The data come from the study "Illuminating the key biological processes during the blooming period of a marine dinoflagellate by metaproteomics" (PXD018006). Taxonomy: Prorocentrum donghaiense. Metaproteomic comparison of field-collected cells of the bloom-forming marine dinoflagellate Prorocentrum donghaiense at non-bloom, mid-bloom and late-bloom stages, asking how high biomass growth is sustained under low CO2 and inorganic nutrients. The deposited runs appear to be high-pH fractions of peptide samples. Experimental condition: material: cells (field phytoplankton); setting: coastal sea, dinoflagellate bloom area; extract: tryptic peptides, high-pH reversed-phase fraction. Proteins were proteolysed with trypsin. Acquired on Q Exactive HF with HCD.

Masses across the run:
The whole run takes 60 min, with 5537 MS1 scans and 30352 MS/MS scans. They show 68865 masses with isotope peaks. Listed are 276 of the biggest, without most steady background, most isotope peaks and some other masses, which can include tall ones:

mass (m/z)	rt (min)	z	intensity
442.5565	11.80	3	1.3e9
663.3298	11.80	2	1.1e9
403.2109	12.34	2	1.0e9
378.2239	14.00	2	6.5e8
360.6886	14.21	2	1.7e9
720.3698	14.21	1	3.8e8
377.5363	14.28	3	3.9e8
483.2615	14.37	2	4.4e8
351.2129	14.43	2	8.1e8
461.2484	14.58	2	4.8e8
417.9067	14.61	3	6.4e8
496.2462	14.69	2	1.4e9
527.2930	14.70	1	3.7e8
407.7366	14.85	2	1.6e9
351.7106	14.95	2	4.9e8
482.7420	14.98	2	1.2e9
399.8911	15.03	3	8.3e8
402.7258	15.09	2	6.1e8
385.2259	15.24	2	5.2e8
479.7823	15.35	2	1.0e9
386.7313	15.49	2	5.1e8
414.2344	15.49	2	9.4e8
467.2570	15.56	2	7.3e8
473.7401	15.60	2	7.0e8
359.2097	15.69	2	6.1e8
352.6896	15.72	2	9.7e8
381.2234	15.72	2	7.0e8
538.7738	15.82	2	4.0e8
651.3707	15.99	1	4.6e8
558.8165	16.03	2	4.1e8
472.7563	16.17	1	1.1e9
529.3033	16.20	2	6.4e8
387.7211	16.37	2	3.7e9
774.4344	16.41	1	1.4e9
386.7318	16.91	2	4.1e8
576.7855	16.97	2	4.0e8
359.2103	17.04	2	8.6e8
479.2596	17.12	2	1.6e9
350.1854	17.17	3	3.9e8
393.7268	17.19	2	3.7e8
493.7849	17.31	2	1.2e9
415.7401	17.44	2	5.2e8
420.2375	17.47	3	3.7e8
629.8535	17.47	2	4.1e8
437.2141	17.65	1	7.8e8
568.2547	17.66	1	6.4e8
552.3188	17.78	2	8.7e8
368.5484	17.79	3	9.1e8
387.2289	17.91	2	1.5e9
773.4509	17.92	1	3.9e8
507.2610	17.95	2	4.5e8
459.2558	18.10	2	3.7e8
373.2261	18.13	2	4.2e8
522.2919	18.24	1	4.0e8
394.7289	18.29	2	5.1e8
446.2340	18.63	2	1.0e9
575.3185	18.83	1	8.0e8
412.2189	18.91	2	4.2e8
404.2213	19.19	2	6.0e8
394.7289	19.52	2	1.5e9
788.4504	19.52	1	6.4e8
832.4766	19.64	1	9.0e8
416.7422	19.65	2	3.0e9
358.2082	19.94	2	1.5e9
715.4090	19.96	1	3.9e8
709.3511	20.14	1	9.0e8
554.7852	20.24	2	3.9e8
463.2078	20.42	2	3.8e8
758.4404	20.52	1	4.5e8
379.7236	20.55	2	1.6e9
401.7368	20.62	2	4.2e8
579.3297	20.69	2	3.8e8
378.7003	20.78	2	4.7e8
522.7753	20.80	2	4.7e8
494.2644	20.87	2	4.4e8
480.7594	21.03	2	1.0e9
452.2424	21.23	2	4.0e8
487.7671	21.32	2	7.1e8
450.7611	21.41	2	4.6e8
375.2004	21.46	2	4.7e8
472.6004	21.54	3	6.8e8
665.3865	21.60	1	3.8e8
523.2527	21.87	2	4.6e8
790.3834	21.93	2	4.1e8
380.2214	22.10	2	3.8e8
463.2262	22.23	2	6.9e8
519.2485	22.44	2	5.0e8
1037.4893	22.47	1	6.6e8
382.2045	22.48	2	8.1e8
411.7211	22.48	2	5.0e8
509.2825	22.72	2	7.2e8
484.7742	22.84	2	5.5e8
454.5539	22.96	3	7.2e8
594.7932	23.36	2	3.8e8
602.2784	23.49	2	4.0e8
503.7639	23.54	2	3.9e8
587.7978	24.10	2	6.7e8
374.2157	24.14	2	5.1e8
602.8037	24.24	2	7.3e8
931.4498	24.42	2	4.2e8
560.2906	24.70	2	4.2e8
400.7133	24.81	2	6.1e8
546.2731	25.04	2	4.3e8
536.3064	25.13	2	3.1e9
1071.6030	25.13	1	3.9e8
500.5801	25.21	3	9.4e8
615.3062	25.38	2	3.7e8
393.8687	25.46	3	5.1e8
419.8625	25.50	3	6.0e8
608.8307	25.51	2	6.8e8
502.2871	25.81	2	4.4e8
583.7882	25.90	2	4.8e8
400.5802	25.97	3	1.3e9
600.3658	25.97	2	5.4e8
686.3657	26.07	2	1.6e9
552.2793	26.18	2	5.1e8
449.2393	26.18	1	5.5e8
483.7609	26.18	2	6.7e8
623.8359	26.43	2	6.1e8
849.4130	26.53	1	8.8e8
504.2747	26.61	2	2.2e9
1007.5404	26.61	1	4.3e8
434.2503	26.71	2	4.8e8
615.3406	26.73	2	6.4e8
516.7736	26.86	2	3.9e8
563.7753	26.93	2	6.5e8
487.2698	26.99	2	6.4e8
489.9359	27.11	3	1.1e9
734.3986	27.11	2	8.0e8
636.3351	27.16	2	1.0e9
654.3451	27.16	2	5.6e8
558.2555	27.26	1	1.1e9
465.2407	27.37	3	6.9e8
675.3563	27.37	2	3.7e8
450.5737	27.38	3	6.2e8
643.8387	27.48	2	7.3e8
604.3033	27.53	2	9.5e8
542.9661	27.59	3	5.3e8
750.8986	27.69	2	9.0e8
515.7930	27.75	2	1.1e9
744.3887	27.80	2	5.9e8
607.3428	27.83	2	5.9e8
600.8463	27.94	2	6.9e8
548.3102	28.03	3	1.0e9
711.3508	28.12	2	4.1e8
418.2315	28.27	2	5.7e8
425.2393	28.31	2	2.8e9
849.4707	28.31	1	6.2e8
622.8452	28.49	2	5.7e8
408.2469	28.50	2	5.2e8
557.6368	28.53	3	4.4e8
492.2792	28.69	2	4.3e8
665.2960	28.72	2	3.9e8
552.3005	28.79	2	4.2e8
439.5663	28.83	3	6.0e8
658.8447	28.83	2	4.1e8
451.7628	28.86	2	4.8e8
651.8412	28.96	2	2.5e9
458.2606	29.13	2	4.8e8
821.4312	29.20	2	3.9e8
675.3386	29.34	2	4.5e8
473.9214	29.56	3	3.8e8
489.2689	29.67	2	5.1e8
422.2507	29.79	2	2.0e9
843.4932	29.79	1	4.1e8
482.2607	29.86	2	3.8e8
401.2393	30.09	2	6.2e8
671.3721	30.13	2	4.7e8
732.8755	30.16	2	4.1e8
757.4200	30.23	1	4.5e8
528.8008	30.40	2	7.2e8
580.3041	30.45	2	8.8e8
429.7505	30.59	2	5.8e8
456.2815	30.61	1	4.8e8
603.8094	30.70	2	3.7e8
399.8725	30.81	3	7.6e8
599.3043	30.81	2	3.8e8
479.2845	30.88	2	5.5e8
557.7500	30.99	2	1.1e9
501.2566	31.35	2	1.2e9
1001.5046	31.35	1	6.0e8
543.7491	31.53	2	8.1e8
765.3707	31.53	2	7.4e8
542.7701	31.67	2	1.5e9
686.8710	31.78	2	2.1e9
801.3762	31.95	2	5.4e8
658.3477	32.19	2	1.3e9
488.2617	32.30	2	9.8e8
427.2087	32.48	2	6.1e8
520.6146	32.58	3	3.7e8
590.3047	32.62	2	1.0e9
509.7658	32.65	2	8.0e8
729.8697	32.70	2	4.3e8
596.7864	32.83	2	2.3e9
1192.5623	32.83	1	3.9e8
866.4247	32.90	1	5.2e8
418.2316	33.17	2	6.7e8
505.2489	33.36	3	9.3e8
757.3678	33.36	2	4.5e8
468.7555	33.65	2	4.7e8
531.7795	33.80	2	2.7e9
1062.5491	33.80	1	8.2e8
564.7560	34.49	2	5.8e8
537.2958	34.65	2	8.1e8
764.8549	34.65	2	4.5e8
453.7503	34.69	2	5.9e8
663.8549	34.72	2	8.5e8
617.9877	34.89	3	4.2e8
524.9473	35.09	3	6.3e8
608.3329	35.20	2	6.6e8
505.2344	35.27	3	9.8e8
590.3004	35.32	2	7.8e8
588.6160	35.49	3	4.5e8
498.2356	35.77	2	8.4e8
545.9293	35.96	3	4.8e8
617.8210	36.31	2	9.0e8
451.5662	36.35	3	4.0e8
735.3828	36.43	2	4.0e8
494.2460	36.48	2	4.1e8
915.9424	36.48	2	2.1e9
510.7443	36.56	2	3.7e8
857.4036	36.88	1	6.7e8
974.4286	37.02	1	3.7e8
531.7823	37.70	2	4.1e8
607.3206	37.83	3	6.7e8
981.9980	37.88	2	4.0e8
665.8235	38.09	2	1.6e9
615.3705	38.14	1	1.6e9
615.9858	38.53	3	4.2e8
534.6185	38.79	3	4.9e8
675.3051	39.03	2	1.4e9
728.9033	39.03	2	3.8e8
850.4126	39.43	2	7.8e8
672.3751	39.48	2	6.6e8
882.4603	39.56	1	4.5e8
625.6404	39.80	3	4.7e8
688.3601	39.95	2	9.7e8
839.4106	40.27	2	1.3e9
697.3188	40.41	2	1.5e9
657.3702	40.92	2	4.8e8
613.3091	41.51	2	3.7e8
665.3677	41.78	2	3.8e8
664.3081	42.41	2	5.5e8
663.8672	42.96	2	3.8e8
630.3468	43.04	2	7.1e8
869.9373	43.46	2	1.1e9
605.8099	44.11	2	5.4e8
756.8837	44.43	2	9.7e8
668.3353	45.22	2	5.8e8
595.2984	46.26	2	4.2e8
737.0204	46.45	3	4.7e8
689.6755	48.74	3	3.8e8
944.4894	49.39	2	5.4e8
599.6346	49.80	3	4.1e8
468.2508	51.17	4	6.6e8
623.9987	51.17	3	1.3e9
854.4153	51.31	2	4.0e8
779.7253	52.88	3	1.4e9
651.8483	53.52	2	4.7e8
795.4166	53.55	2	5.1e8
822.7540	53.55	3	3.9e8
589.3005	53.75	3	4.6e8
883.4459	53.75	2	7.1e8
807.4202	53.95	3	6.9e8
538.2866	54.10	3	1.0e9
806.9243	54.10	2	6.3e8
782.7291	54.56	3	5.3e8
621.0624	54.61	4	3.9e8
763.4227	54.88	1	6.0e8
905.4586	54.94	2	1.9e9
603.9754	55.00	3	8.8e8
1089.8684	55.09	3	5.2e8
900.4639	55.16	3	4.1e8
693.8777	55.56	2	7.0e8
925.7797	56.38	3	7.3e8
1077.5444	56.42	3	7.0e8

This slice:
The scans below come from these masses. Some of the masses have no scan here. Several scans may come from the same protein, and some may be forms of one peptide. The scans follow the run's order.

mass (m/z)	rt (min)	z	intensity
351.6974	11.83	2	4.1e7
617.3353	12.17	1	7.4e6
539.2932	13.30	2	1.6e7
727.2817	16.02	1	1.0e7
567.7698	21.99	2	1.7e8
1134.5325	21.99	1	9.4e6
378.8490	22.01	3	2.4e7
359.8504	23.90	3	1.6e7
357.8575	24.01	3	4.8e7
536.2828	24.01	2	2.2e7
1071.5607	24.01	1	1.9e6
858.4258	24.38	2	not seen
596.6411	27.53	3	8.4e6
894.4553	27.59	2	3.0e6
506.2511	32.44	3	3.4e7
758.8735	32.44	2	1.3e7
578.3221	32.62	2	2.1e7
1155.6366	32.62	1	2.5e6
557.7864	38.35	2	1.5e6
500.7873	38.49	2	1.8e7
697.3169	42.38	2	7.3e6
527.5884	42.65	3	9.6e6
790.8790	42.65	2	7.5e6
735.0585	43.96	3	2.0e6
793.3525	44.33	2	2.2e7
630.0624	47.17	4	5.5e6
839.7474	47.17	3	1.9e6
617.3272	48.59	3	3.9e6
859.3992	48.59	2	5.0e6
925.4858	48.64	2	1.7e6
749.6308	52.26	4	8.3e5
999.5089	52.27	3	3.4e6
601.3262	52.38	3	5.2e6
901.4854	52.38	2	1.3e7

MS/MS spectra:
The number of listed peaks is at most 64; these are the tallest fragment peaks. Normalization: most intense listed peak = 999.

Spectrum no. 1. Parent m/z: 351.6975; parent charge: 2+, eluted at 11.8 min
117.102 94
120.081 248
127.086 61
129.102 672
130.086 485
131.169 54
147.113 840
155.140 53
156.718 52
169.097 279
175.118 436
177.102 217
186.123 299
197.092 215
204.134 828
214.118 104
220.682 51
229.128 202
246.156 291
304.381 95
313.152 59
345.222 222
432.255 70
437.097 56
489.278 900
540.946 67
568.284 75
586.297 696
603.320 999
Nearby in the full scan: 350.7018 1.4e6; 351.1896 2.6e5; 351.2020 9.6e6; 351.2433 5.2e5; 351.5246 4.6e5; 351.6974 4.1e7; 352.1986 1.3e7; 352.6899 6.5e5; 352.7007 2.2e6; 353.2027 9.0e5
Shortlist:
1) VNGSVAR | 98%
Annotated peaks: 175.118: y1 +R, 246.156: y2 +A, 345.222: y3 +V, 432.255: y4 +S, 489.278: y5 +G, 603.320: y6 +N, 214.118: b2 +VN, 229.128: y2-17, 586.297: y6-17, 197.092: b2-17, 186.123: a2

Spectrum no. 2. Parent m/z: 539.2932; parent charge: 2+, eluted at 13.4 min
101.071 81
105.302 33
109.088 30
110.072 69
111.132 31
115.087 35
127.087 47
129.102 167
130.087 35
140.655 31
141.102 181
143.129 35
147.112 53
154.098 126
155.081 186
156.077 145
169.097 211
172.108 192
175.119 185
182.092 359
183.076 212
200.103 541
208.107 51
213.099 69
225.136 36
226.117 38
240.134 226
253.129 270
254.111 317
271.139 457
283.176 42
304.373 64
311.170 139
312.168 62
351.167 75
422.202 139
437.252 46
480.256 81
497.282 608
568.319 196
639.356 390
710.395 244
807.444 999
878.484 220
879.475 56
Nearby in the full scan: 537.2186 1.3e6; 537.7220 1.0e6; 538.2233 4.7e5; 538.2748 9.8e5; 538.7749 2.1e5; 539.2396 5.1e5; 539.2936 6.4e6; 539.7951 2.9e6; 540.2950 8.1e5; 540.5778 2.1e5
Shortlist:
1) QAAPAGPPAAAR | 90%
Annotated peaks: 175.119: y1 +R, 639.356: y7, 710.395: y8 +A, 807.444: y9 +P, 878.484: y10 +A, 200.103: b2 +QA, 271.139: b3 +A, 182.092: b2-18, 183.076: b2-17, 253.129: b3-18, 254.111: b3-17, 351.167: b4-17, 422.202: b5-17, 101.071: a1, 172.108: a2, 127.087: GP-28 internal, 141.102: AP-28 internal, 155.081: GP internal, 169.097: AP internal, 226.117: PAG internal, 240.134: AAP internal, 311.170: AAPA internal

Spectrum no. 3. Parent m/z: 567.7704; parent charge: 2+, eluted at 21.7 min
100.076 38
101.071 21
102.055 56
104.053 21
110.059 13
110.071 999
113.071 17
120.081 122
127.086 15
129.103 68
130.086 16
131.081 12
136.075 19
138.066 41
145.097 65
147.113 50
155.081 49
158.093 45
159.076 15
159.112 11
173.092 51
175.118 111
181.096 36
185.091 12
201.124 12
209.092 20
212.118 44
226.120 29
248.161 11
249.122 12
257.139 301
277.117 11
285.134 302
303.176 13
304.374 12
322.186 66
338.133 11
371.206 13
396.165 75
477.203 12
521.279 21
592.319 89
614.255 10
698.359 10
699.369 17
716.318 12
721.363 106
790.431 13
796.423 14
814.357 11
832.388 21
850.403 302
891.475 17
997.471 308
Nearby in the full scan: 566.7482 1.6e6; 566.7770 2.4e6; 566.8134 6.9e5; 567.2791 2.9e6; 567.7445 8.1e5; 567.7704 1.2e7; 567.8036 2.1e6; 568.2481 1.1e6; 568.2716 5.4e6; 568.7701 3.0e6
Shortlist:
1) HFEEAFAGAR | 99%
Annotated peaks: 175.118: y1 +R, 303.176: y3 +GA, 521.279: y5 +FA, 592.319: y6 +A, 721.363: y7 +E, 850.403: y8 +E, 997.471: y9 +F, 285.134: b2 +HF, 614.255: b5 +EEA, 158.093: y1-17, 832.388: y8-18, 396.165: b3-18, 814.357: b7-18, 257.139: a2, 249.122: FE-28 internal, 277.117: FE internal, 102.055: imm E, 110.071: imm H, 120.081: imm F

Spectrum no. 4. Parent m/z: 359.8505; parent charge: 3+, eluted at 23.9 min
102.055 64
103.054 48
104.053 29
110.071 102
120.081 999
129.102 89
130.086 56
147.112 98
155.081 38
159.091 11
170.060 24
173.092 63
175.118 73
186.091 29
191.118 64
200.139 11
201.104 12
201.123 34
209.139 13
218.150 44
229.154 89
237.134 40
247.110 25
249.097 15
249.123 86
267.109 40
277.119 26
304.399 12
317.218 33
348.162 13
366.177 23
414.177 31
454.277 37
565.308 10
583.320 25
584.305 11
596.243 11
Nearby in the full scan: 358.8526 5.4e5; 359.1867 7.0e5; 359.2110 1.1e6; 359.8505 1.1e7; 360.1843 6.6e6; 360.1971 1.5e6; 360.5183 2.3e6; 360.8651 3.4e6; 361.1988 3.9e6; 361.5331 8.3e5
Shortlist:
1) FEAFEHVAK | 99%
Annotated peaks: 147.112: y1 +K, 218.150: y2 +A, 317.218: y3 +V, 454.277: y4 +H, 583.320: y5 +E, 277.119: b2 +FE, 129.102: y1-18, 130.086: y1-17, 200.139: y2-18, 201.123: y2-17, 565.308: y5-18, 249.123: a2, 209.139: HV-28 internal, 237.134: HV internal, 249.097: EH-18 internal, 267.109: EH internal, 366.177: EHV internal, 414.177: FEH internal, 102.055: imm E, 110.071: imm H, 120.081: imm F

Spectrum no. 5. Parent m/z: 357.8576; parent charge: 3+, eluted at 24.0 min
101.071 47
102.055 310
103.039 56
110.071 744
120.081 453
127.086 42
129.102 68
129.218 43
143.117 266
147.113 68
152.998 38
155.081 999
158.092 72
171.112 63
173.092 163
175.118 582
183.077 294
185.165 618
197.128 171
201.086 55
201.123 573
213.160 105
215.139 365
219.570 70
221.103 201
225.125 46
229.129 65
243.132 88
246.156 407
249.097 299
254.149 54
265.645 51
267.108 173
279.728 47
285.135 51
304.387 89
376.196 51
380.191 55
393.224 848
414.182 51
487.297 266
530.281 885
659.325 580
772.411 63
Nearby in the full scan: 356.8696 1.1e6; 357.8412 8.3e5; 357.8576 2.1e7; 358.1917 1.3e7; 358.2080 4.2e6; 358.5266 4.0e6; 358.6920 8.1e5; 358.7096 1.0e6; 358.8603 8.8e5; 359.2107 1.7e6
Shortlist:
1) EAVIEHFAR | 99%
Annotated peaks: 175.118: y1 +R, 246.156: y2 +A, 393.224: y3 +F, 530.281: y4 +H, 265.645: y4^2, 659.325: y5 +E, 772.411: y6 +I, 201.086: b2 +EA, 158.092: y1-17, 229.129: y2-17, 376.196: y3-17, 183.077: b2-18, 102.055: a1, 173.092: a2, 143.117: AV-28 internal, 171.112: AV internal, 185.165: VI-28 internal, 213.160: VI internal, 215.139: IE-28 internal, 225.125: IE-18 internal, 243.132: IE internal, 249.097: EH-18 internal, 267.108: EH internal, 285.135: HF internal, 380.191: IEH internal, 110.071: imm H, 120.081: imm F

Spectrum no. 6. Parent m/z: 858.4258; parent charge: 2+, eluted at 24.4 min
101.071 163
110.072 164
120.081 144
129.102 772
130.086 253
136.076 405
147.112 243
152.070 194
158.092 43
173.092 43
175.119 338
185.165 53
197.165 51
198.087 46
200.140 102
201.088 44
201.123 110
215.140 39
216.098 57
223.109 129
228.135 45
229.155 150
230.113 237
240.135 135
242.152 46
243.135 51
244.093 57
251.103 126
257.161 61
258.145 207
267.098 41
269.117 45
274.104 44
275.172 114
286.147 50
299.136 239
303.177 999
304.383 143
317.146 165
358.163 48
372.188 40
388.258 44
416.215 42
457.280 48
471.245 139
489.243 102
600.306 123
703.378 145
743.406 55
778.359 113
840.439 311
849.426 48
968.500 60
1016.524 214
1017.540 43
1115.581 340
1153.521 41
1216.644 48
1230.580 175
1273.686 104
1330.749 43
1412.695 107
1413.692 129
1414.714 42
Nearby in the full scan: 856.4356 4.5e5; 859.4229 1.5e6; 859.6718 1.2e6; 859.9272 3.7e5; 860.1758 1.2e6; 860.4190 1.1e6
Shortlist:
1) KENIDFQHTIADQR with an M+1 precursor | 99%
Annotated peaks: 175.119: y1 +R, 303.177: y2 +Q, 489.243: y4 +AD, 703.378: y6 +TI, 840.439: y7 +H, 968.500: y8 +Q, 1115.581: y9 +F, 1230.580: y10 +D, 258.145: b2 +KE, 372.188: b3 +N, 600.306: b5 +ID, 1412.695: b12, 158.092: y1-17, 286.147: y2-17, 240.135: b2-18, 849.426: p-17^2, 101.071: imm Q, 110.072: imm H, 120.081: imm F, 1413.692: b12+i

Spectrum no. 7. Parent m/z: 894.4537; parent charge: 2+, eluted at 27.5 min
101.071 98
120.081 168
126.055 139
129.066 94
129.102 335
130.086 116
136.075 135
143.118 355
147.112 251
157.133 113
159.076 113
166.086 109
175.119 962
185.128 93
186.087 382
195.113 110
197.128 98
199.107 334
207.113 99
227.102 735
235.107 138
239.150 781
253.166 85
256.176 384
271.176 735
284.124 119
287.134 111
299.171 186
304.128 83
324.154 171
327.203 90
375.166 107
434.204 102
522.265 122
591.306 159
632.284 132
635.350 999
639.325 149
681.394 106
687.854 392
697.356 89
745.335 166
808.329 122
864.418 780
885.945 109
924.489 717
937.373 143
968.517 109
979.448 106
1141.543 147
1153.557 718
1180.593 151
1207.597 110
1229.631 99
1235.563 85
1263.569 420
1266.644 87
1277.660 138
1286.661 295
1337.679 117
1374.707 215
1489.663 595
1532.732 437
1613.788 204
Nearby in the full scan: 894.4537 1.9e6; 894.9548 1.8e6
Shortlist:
1) VRPSIQQDGGDIAFER | 99%
Annotated peaks: 175.119: y1 +R, 522.265: y4 +AFE, 635.350: y5 +I, 864.418: y8 +GGD, 979.448: y9 +D, 1235.563: y11 +QQ, 1532.732: y14 +PSI, 256.176: b2 +VR, 924.489: b8, 1153.557: b11 +GGD, 1266.644: b12 +I, 1337.679: b13 +A, 1613.788: b15 +FE, 287.134: y2-17, 434.204: y3-17, 239.150: b2-17, 885.945: p-17^2, 157.133: IA-28 internal, 185.128: IA internal, 101.071: imm Q, 120.081: imm F

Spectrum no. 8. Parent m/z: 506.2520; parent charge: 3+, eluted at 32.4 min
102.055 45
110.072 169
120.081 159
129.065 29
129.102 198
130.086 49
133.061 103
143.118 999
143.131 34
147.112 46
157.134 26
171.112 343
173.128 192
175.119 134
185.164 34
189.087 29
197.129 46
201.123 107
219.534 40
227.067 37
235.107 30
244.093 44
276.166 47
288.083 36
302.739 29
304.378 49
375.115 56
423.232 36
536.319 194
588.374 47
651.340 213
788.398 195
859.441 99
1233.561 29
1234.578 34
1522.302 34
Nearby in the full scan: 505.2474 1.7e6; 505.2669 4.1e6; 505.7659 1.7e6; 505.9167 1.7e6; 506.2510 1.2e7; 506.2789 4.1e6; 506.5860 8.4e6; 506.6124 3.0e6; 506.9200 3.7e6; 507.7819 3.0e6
Shortlist:
1) AVLSGDDAHDLFTR | 99%
Annotated peaks: 175.119: y1 +R, 276.166: y2 +T, 423.232: y3 +F, 536.319: y4 +L, 651.340: y5 +D, 788.398: y6 +H, 859.441: y7 +A, 1233.561: y11, 171.112: b2 +AV, 143.118: a2, 173.128: LS-28 internal, 201.123: LS internal, 288.083: GDD internal, 375.115: SGDD internal, 110.072: imm H, 120.081: imm F

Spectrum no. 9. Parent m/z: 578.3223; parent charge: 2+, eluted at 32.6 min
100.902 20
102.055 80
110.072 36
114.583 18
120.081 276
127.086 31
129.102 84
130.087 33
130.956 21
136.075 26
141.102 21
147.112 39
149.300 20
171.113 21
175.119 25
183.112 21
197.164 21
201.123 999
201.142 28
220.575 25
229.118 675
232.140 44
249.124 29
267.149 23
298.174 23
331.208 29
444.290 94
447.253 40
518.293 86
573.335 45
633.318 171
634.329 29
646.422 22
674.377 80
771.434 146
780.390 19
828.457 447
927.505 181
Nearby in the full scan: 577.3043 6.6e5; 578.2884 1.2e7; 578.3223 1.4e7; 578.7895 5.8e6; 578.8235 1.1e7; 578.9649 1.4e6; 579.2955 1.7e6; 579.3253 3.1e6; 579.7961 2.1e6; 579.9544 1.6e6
Shortlist:
1) DIVGPTEIVGR | 99%
Annotated peaks: 175.119: y1 +R, 232.140: y2 +G, 331.208: y3 +V, 444.290: y4 +I, 573.335: y5 +E, 674.377: y6 +T, 771.434: y7 +P, 828.457: y8 +G, 229.118: b2 +DI, 201.123: a2, 102.055: imm E

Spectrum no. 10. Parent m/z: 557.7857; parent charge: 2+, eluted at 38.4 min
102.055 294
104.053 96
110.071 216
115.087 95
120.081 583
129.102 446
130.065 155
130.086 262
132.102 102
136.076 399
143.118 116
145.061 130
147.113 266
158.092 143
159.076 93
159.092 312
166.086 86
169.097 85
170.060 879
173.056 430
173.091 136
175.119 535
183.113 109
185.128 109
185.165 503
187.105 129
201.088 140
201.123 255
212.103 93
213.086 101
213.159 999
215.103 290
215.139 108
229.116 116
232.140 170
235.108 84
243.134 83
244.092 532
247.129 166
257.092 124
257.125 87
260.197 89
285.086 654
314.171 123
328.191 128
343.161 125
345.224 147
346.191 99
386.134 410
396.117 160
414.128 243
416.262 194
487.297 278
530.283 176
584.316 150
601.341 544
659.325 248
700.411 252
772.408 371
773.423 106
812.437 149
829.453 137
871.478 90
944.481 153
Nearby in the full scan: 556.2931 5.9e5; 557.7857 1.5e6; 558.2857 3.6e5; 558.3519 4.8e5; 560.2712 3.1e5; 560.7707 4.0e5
Against scan 5, this peptide measures about 43.01 Da heavier. Recurring here: that scan's y1, y4, y5 and y6. Moved by the same mass: scan 5's b2 to 244.092.
Shortlist:
1) (carb)-EAVIEHFAR | 85%
Annotated peaks: 175.119: y1 +R, 530.283: y4 +HFA, 659.325: y5 +E, 772.408: y6 +I, 871.478: y7 +V, 173.056: b1 +(carb)-E, 244.092: b2 +A, 343.161: b3 +V, 158.092: y1-17, 145.061: a1, 102.055: imm E, 110.071: imm H, 120.081: imm F

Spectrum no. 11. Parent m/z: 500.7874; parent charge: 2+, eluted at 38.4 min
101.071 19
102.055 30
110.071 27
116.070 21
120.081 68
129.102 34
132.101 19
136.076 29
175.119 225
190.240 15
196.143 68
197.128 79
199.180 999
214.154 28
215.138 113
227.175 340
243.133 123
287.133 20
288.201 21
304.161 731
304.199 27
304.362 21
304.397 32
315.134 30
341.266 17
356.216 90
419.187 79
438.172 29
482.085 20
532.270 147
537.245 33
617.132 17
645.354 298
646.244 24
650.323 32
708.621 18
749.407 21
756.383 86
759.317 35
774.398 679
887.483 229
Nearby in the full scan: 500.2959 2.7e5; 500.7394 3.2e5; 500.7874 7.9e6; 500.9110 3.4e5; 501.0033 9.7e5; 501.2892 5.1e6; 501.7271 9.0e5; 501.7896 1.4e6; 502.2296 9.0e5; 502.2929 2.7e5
Shortlist:
1) ILELLDER | 99%
Annotated peaks: 175.119: y1 +R, 304.161: y2 +E, 419.187: y3 +D, 532.270: y4 +L, 645.354: y5 +L, 774.398: y6 +E, 887.483: y7 +L, 227.175: b2 +IL, 356.216: b3 +E, 287.133: y2-17, 756.383: y6-18, 199.180: a2, 215.138: LE-28 internal, 243.133: LE internal, 102.055: imm E

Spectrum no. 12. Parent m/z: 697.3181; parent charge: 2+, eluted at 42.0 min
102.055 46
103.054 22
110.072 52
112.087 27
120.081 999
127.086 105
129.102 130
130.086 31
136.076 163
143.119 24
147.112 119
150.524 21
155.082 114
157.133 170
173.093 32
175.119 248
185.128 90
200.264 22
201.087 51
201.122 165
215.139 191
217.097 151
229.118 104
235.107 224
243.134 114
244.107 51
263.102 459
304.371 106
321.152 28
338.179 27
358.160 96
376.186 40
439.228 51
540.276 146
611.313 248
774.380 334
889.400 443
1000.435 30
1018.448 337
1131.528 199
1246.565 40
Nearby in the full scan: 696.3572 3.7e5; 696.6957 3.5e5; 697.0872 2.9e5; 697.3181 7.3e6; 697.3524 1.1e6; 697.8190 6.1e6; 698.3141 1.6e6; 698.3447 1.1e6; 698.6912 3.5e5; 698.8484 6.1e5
Shortlist: unidentified

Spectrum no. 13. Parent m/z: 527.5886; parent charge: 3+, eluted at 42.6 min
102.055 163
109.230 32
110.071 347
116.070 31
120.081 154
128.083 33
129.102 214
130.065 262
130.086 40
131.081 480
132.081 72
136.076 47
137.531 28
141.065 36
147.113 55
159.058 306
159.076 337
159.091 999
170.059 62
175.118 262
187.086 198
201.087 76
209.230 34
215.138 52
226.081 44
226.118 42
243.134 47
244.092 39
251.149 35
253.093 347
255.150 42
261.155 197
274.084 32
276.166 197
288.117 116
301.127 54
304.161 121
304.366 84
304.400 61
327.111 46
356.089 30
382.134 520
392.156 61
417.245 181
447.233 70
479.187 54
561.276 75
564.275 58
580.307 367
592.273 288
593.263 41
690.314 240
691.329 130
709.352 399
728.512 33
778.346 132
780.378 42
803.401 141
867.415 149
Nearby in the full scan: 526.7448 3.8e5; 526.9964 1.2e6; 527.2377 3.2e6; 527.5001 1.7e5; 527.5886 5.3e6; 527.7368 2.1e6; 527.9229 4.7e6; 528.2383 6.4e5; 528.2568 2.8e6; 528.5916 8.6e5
Shortlist:
1) DHEPLWIENWNK | 99%
Annotated peaks: 147.113: y1 +K, 261.155: y2 +N, 131.081: y2^2, 447.233: y3 +W, 561.276: y4 +N, 690.314: y5 +E, 803.401: y6 +I, 253.093: b2 +DH, 382.134: b3 +E, 479.187: b4 +P, 592.273: b5 +L, 778.346: b6 +W, 129.102: y1-18, 130.086: y1-17, 564.275: a5, 215.138: IE-28 internal, 226.081: EN-18 internal, 243.134: IE internal, 244.092: EN internal, 301.127: NW internal, 102.055: imm E, 110.071: imm H, 159.091: imm W

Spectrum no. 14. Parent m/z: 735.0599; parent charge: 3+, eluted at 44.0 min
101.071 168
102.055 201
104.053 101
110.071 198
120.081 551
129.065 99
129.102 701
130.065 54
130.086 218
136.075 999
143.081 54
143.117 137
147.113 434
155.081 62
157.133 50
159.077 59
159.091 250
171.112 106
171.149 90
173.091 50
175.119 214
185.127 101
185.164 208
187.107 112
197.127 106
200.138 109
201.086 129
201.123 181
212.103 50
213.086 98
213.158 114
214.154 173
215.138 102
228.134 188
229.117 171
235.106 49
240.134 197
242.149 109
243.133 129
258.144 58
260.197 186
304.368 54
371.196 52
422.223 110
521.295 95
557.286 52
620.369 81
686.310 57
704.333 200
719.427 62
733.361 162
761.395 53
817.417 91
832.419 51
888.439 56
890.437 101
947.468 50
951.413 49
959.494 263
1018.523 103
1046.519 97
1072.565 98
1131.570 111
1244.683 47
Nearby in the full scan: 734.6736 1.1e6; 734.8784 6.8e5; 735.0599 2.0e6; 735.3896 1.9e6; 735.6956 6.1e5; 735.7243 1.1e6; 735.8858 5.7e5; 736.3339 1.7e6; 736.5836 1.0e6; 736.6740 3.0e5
Shortlist: no confident match

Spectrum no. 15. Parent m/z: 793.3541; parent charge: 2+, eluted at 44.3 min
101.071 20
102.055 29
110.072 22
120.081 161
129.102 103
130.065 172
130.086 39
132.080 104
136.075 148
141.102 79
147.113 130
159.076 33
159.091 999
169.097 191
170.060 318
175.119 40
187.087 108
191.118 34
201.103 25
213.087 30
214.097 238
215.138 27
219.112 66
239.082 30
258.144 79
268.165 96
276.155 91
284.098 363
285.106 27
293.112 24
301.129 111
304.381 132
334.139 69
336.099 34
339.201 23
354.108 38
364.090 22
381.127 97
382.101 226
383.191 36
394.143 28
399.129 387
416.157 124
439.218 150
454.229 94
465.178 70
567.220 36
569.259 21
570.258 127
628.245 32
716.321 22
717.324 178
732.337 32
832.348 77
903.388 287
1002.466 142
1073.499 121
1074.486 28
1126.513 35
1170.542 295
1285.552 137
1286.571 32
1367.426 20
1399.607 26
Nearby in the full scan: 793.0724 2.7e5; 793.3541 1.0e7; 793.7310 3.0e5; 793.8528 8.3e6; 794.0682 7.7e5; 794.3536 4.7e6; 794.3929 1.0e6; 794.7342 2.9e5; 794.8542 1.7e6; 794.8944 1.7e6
Shortlist:
1) WNDPAVADFMYEK | 99%
Annotated peaks: 147.113: y1 +K, 276.155: y2 +E, 439.218: y3 +Y, 570.258: y4 +M, 717.324: y5 +F, 832.348: y6 +D, 903.388: y7 +A, 1002.466: y8 +V, 1073.499: y9 +A, 1170.542: y10 +P, 1285.552: y11 +D, 1399.607: y12 +N, 301.129: b2 +WN, 416.157: b3 +D, 129.102: y1-18, 130.086: y1-17, 258.144: y2-18, 284.098: b2-17, 399.129: b3-17, 567.220: b5-17, 141.102: PA-28 internal, 169.097: PA internal, 213.087: DP internal, 268.165: PAV internal, 293.112: YE internal, 334.139: ADF internal, 339.201: PAVA internal, 383.191: DPAV internal, 394.143: DFM internal, 454.229: PAVAD internal, 465.178: ADFM internal, 102.055: imm E, 120.081: imm F, 136.075: imm Y, 159.091: imm W

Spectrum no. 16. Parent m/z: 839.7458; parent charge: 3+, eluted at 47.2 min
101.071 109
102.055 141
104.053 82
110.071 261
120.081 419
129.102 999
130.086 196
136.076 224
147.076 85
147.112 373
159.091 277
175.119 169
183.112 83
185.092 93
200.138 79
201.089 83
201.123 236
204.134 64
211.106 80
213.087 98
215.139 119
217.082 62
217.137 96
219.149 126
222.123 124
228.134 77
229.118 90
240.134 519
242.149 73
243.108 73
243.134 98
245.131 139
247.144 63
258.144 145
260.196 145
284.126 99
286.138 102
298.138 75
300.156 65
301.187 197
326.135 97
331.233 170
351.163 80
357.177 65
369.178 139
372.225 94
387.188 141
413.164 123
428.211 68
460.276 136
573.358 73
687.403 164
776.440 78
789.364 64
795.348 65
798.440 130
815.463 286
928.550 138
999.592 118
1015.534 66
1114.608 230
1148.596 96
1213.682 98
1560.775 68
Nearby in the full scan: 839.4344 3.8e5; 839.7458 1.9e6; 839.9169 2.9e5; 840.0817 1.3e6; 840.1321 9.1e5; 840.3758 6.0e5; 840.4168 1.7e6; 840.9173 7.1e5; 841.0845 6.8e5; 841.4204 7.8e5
Shortlist:
1) Q(deam)KESAQFHSMEVDAIQNIEALK | 98%
Annotated peaks: 147.112: y1 +K, 260.196: y2 +L, 331.233: y3 +A, 460.276: y4 +E, 573.358: y5 +I, 687.403: y6 +N, 815.463: y7 +Q, 928.550: y8 +I, 999.592: y9 +A, 1114.608: y10 +D, 1213.682: y11 +V, 1560.775: y14 +SME, 258.144: b2 +Q(deam)K, 387.188: b3 +E, 795.348: b14^2, 129.102: y1-18, 130.086: y1-17, 798.440: y7-17, 240.134: b2-18, 369.178: b3-18, 185.092: b3-18^2, 102.055: a1, 200.138: NI-28 internal, 201.089: EA internal, 201.123: EV-28 internal, 211.106: EV-18 internal, 215.139: IE-28 internal, 217.082: ES internal, 228.134: NI internal, 229.118: EV internal, 242.149: IQ internal, 243.108: QN internal, 243.134: IE internal, 286.138: VDA internal, 300.156: DAI internal, 357.177: NIE internal, 428.211: DAIQ internal, 101.071: imm Q, 104.053: imm M, 110.071: imm H, 120.081: imm F

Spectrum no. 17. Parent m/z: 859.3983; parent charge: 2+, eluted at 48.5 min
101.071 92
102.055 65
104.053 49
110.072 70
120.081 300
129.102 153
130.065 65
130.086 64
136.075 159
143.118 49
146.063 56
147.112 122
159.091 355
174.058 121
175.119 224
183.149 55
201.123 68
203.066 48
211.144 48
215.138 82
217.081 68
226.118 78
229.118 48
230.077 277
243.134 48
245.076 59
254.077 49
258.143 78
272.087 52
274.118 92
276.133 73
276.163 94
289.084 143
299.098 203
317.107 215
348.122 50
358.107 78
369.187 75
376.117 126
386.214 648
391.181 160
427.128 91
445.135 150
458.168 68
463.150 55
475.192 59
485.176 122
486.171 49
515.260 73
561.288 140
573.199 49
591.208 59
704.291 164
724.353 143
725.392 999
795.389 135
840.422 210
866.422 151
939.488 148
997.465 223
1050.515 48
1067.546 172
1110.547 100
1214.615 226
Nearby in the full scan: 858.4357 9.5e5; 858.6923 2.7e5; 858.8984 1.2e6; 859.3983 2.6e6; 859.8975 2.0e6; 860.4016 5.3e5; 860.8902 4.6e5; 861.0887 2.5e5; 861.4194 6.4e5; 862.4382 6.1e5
Shortlist:
1) DNSWFQVDPLEPNR with an M+1 precursor | 90%
Annotated peaks: 175.119: y1 +R, 386.214: y3 +PN, 515.260: y4 +E, 725.392: y6 +PL, 840.422: y7 +D, 939.488: y8 +V, 1067.546: y9 +Q, 1214.615: y10 +F, 230.077: b2 +DN, 317.107: b3 +S, 369.187: y3-17, 1050.515: y9-17, 299.098: b3-18, 485.176: b4-18, 183.149: PL-28 internal, 211.144: PL internal, 215.138: LE-28 internal, 243.134: LE internal, 274.118: SW internal, 276.133: FQ internal, 101.071: imm Q, 102.055: imm E, 120.081: imm F, 159.091: imm W

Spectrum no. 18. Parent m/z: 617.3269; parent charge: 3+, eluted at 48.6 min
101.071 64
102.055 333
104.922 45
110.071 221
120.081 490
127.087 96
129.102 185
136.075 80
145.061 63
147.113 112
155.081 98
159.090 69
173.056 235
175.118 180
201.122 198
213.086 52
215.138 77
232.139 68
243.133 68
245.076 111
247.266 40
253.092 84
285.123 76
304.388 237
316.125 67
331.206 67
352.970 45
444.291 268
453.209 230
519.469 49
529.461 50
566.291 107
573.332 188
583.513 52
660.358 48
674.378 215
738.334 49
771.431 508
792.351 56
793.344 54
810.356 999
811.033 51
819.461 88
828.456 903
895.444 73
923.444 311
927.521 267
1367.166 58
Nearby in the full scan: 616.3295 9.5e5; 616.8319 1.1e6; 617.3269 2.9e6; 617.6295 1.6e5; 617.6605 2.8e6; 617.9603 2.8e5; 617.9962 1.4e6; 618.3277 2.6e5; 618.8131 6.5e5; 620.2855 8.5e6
Compared with scan 9, this peptide measures about 694.33 Da heavier. Recurring here: that scan's y1, y2, y3, y4, y5, y6, y7 and y8. Shifted by that mass: scan 9's b2 to 923.444 (b8 here).
Shortlist:
1) HDSILEDIVGPTEIVGR | 99%
Annotated peaks: 175.118: y1 +R, 232.139: y2 +G, 331.206: y3 +V, 444.291: y4 +I, 573.332: y5 +E, 674.378: y6 +T, 771.431: y7 +P, 828.456: y8 +G, 927.521: y9 +V, 253.092: b2 +HD, 453.209: b4 +SI, 566.291: b5 +L, 810.356: b7 +ED, 923.444: b8 +I, 792.351: b7-18, 895.444: a8, 127.087: GP-28 internal, 155.081: GP internal, 201.122: SI internal, 215.138: LE-28 internal, 243.133: LE internal, 245.076: ED internal, 102.055: imm E, 110.071: imm H

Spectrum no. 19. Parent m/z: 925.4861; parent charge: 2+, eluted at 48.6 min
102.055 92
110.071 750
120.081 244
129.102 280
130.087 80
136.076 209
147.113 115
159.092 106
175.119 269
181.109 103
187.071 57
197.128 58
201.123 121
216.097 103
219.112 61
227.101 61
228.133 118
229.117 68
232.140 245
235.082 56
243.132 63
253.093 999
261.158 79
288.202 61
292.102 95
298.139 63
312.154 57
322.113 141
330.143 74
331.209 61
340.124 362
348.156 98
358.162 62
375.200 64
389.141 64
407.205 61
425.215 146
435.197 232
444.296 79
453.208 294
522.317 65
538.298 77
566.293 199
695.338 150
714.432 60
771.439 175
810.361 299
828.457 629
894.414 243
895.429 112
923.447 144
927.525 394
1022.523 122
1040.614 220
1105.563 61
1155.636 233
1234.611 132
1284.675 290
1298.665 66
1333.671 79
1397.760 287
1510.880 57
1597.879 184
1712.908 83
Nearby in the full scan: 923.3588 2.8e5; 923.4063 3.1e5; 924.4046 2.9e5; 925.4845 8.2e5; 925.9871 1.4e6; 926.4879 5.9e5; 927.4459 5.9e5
The same neutral mass as scan 18, in a different charge state and at about the same time. Shared peaks include that scan's b8, y1, y2, y3, y4, y7, y8 and y9.
Shortlist:
1) HDSILEDIVGPTEIVGR | 99%
Annotated peaks: 175.119: y1 +R, 232.140: y2 +G, 331.209: y3 +V, 444.296: y4 +I, 771.439: y7 +PTE, 828.457: y8 +G, 927.525: y9 +V, 1040.614: y10 +I, 1155.636: y11 +D, 1284.675: y12 +E, 1397.760: y13 +L, 1597.879: y15 +SI, 1712.908: y16 +D, 253.093: b2 +HD, 340.124: b3 +S, 453.208: b4 +I, 566.293: b5 +L, 695.338: b6 +E, 810.361: b7 +D, 923.447: b8 +I, 1022.523: b9 +V, 235.082: b2-18, 322.113: b3-18, 435.197: b4-18, 425.215: a4, 538.298: a5, 201.123: SI internal, 229.117: DI internal, 243.132: LE internal, 358.162: LED internal, 102.055: imm E, 110.071: imm H

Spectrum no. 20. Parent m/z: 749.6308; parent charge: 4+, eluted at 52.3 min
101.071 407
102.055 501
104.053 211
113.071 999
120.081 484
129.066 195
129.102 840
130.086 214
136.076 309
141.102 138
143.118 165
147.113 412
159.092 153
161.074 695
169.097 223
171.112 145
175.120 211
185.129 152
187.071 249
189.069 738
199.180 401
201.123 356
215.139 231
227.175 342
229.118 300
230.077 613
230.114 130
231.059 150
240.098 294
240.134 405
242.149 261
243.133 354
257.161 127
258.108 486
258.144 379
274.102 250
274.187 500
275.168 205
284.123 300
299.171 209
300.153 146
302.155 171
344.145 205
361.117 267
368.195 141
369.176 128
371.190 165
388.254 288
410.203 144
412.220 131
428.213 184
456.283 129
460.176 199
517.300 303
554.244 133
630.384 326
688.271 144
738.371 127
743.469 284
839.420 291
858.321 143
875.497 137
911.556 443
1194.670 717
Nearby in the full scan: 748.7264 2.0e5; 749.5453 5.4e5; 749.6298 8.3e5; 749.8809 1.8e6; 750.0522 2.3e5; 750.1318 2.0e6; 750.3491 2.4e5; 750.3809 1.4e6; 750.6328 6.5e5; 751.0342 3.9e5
Shortlist:
1) GMLDDASDALEQGLQEKPGEPALLELQK | 90%
Annotated peaks: 147.113: y1 +K, 275.168: y2 +Q, 388.254: y3 +L, 517.300: y4 +E, 630.384: y5 +L, 743.469: y6 +L, 911.556: y8 +PA, 456.283: y8^2, 1194.670: y11 +PGE, 875.497: y16^2, 189.069: b2 +GM, 302.155: b3 +L, 129.102: y1-18, 130.086: y1-17, 257.161: y2-18, 258.144: y2-17, 858.321: b9-18, 161.074: a2, 274.102: DAS internal, 284.123: PGE internal, 299.171: QGL internal, 344.145: LDD internal, 371.190: LEQ internal, 412.220: EKPG internal, 428.213: LEQG internal, 101.071: imm Q, 102.055: imm E, 104.053: imm M

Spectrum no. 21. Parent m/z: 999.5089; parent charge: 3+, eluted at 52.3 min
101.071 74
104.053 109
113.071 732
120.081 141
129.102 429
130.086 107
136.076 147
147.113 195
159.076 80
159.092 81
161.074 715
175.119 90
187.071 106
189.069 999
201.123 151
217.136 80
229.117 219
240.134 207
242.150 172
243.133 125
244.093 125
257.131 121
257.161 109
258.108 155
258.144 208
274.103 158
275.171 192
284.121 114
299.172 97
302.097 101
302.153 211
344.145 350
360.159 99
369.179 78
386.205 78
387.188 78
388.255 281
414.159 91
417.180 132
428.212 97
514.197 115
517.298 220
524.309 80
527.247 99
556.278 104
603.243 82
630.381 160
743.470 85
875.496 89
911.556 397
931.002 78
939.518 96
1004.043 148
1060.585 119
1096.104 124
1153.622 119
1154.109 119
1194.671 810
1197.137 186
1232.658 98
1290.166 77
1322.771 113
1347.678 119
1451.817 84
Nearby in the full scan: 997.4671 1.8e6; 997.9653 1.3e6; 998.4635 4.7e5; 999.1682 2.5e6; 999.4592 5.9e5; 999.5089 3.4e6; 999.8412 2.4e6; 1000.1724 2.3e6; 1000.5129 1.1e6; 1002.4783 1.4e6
Shortlist:
1) GMLDDASDALEQGLQEKPGEPALLELQK with an M+1 precursor | 99%
Annotated peaks: 147.113: y1 +K, 275.171: y2 +Q, 388.255: y3 +L, 517.298: y4 +E, 630.381: y5 +L, 743.470: y6 +L, 911.556: y8 +PA, 1194.671: y11 +PGE, 1322.771: y12 +K, 1451.817: y13 +E, 875.496: y16^2 +GLQ, 939.518: y17^2 +Q, 1004.043: y18^2 +E, 1060.585: y19^2 +L, 1096.104: y20^2 +A, 1153.622: y21^2 +D, 1197.137: y22^2 +S, 1232.658: y23^2 +A, 1290.166: y24^2 +D, 1347.678: y25^2 +D, 189.069: b2 +GM, 302.153: b3 +L, 417.180: b4 +D, 603.243: b6 +DA, 129.102: y1-18, 130.086: y1-17, 257.161: y2-18, 258.144: y2-17, 931.002: y17-17^2, 514.197: b5-18, 161.074: a2, 159.076: AS internal, 187.071: DA internal, 201.123: LD-28 internal, 229.117: LD internal, 242.150: LQ internal, 243.133: LE internal, 258.108: EQ internal, 274.103: DAS internal, 299.172: QGL internal, 302.097: DDA internal, 344.145: LDD internal, 360.159: MLD internal, 386.205: QEK internal, 387.188: SDAL internal, 428.212: LEQG internal, 524.309: PALLE internal, 101.071: imm Q, 104.053: imm M

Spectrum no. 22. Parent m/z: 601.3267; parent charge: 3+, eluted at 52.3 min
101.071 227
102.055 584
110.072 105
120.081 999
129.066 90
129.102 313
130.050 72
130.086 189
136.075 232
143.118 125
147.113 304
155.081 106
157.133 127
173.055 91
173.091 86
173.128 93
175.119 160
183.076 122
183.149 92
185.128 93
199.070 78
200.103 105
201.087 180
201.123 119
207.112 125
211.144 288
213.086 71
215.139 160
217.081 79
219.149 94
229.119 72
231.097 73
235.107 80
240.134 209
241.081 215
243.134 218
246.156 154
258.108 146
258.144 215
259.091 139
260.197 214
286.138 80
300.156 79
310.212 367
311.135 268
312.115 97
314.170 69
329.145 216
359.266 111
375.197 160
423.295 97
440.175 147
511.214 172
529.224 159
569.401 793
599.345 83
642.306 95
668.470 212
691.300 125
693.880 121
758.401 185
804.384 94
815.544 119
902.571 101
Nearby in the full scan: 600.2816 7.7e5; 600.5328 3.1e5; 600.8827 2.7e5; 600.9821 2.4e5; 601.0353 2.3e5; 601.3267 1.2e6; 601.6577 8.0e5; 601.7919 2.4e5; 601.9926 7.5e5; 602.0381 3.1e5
Shortlist:
1) EAQEAIEESFVPLVLK | 99%
Annotated peaks: 147.113: y1 +K, 260.197: y2 +L, 359.266: y3 +V, 569.401: y5 +PL, 668.470: y6 +V, 815.544: y7 +F, 902.571: y8 +S, 201.087: b2 +EA, 329.145: b3 +Q, 529.224: b5 +EA, 642.306: b6 +I, 129.102: y1-18, 130.086: y1-17, 183.076: b2-18, 311.135: b3-18, 440.175: b4-18, 511.214: b5-18, 102.055: a1, 173.091: a2, 157.133: AI-28 internal, 183.149: PL-28 internal, 185.128: AI internal, 199.070: ES-18 internal, 200.103: AQ internal, 207.112: SF-28 internal, 211.144: PL internal, 215.139: IE-28 internal, 217.081: ES internal, 231.097: EE-28 internal, 235.107: SF internal, 241.081: EE-18 internal, 243.134: IE internal, 258.108: QE internal, 259.091: EE internal, 310.212: VPL internal, 314.170: EAI internal, 423.295: PLVL internal, 101.071: imm Q, 120.081: imm F

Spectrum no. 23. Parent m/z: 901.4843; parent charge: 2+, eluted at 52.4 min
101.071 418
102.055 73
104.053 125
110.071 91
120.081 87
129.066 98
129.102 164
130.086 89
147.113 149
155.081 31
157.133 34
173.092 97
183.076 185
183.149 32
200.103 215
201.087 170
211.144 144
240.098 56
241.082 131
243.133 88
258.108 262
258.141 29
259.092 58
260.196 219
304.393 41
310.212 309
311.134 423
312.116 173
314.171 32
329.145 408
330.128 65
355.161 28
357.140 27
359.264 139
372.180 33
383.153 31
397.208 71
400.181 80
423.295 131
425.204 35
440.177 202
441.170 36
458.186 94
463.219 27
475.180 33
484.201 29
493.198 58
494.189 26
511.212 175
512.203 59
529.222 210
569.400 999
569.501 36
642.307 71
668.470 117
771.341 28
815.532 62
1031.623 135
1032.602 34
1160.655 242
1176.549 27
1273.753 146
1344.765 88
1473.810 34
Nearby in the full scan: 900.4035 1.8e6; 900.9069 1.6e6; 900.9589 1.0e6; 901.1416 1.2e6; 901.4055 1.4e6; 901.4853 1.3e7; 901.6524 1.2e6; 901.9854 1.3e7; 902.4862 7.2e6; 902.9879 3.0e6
Same neutral mass as scan 22, at another charge and at about the same time. Shared peaks include scan 22's b5, b6, y1, y2, y3, y5, y6 and y7.
Shortlist:
1) EAQEAIEESFVPLVLK | 99%
Annotated peaks: 147.113: y1 +K, 260.196: y2 +L, 359.264: y3 +V, 569.400: y5 +PL, 668.470: y6 +V, 815.532: y7 +F, 1031.623: y9 +ES, 1160.655: y10 +E, 1273.753: y11 +I, 1344.765: y12 +A, 1473.810: y13 +E, 201.087: b2 +EA, 329.145: b3 +Q, 458.186: b4 +E, 529.222: b5 +A, 642.307: b6 +I, 771.341: b7 +E, 129.102: y1-18, 130.086: y1-17, 183.076: b2-18, 311.134: b3-18, 312.116: b3-17, 440.177: b4-18, 511.212: b5-18, 512.203: b5-17, 102.055: a1, 173.092: a2, 183.149: PL-28 internal, 200.103: AQ internal, 211.144: PL internal, 240.098: QE-18 internal, 241.082: EE-18 internal, 243.133: IE internal, 258.108: QE internal, 259.092: EE internal, 310.212: VPL internal, 314.171: EAI internal, 400.181: AQEA internal, 423.295: PLVL internal, 463.219: ESFV internal, 101.071: imm Q, 120.081: imm F

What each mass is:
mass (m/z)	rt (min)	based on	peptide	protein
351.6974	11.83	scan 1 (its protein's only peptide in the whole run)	VNGSVAR	40S ribosomal protein S25 (A0A7S2X4N9) (rests on one peptide)
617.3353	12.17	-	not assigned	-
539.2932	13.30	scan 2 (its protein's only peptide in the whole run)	QAAPAGPPAAAR	PH domain-containing protein (A0ABN9WKY5) (rests on one peptide)
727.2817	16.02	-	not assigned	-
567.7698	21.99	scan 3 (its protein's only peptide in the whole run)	HFEEAFAGAR	AAA+ ATPase domain-containing protein (A0ABN9SFF3) (rests on one peptide)
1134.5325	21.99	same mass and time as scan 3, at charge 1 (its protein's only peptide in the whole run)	HFEEAFAGAR	AAA+ ATPase domain-containing protein (A0ABN9SFF3) (rests on one peptide)
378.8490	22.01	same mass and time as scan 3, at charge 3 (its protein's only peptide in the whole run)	HFEEAFAGAR	AAA+ ATPase domain-containing protein (A0ABN9SFF3) (rests on one peptide)
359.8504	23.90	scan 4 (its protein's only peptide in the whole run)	FEAFEHVAK	MacB-like periplasmic core domain-containing protein (A0ABN9T3S6) (rests on one peptide)
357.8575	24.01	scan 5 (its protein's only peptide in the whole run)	EAVIEHFAR	Phosphonoacetaldehyde hydrolase (A0ABN9Q8K8) (rests on one peptide)
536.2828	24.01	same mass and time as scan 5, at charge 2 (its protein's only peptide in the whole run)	EAVIEHFAR	Phosphonoacetaldehyde hydrolase (A0ABN9Q8K8) (rests on one peptide)
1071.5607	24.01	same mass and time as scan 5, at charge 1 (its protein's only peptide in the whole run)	EAVIEHFAR	Phosphonoacetaldehyde hydrolase (A0ABN9Q8K8) (rests on one peptide)
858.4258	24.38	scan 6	KENIDFQHTIADQR with an M+1 precursor	Uncharacterized protein (A0ABN9X465)
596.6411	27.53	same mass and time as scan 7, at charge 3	VRPSIQQDGGDIAFER	Scaffold protein Nfu/NifU N-terminal domain-containing protein (A0ABN9SE46)
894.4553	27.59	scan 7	VRPSIQQDGGDIAFER	Scaffold protein Nfu/NifU N-terminal domain-containing protein (A0ABN9SE46)
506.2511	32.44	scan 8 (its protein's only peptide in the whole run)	AVLSGDDAHDLFTR	Uncharacterized protein (A0ABN9Q5C0) (rests on one peptide)
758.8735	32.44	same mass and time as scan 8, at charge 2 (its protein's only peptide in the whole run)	AVLSGDDAHDLFTR	Uncharacterized protein (A0ABN9Q5C0) (rests on one peptide)
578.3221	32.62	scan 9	DIVGPTEIVGR	40S ribosomal protein S7 (A0ABN9RNP8)
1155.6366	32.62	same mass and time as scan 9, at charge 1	DIVGPTEIVGR	40S ribosomal protein S7 (A0ABN9RNP8)
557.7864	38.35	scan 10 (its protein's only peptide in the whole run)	(carb)-EAVIEHFAR	Phosphonoacetaldehyde hydrolase (A0ABN9Q8K8) (rests on one peptide)
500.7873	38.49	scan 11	ILELLDER	Scaffold protein Nfu/NifU N-terminal domain-containing protein (A0ABN9SE46)
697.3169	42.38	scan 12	not assigned	-
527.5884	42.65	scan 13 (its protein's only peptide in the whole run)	DHEPLWIENWNK	a variant or close relative of Uncharacterized protein (A0ABN9QIN9) (rests on one peptide)
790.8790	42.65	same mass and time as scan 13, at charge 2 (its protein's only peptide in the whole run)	DHEPLWIENWNK	a variant or close relative of Uncharacterized protein (A0ABN9QIN9) (rests on one peptide)
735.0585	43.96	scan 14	not assigned	-
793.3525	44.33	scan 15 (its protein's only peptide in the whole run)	WNDPAVADFMYEK	Uncharacterized protein (A0ABN9XYV4) (rests on one peptide)
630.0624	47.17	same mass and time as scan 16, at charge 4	Q(deam)KESAQFHSMEVDAIQNIEALK	Uncharacterized protein (A0ABN9X465)
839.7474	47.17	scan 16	Q(deam)KESAQFHSMEVDAIQNIEALK	Uncharacterized protein (A0ABN9X465)
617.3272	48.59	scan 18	HDSILEDIVGPTEIVGR	40S ribosomal protein S7 (A0ABN9RNP8)
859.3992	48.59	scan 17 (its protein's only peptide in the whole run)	DNSWFQVDPLEPNR with an M+1 precursor	MacB-like periplasmic core domain-containing protein (A0ABN9T3S6) (rests on one peptide)
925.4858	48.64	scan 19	HDSILEDIVGPTEIVGR	40S ribosomal protein S7 (A0ABN9RNP8)
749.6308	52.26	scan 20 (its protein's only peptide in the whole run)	GMLDDASDALEQGLQEKPGEPALLELQK	UDP-N-acetylglucosamine--peptide N-acetylglucosaminyltransferase SPINDLY (A0ABN9RDA8) (rests on one peptide)
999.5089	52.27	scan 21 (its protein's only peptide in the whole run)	GMLDDASDALEQGLQEKPGEPALLELQK with an M+1 precursor	UDP-N-acetylglucosamine--peptide N-acetylglucosaminyltransferase SPINDLY (A0ABN9RDA8) (rests on one peptide)
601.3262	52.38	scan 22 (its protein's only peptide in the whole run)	EAQEAIEESFVPLVLK	4-hydroxy-3-methylbut-2-en-1-yl diphosphate synthase (A0ABN9XET0) (rests on one peptide)
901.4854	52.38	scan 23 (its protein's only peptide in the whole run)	EAQEAIEESFVPLVLK	4-hydroxy-3-methylbut-2-en-1-yl diphosphate synthase (A0ABN9XET0) (rests on one peptide)

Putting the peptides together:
- Scans 4 and 17: 2 peptides of MacB-like periplasmic core domain-containing protein (PCOR1329_LOCUS34979, A0ABN9T3S6, Prorocentrum cordatum). These scans cover residues 183-196 and 289-297 of its 318 residues.
- Scans 6 and 16: 2 peptides of Uncharacterized protein (PCOR1329_LOCUS73269, A0ABN9X465, Prorocentrum cordatum). These scans cover residues 173-194 and 546-559 of its 827 residues.
- Scans 7 and 11: 2 peptides of Scaffold protein Nfu/NifU N-terminal domain-containing protein (PCOR1329_LOCUS27866, A0ABN9SE46, Prorocentrum cordatum). These scans cover residues 341-364 of its 425 residues.
- Scans 9, 18 and 19: 2 peptides of 40S ribosomal protein S7 (PCOR1329_LOCUS21439, A0ABN9RNP8, Prorocentrum cordatum). These scans cover residues 147-163 of its 208 residues.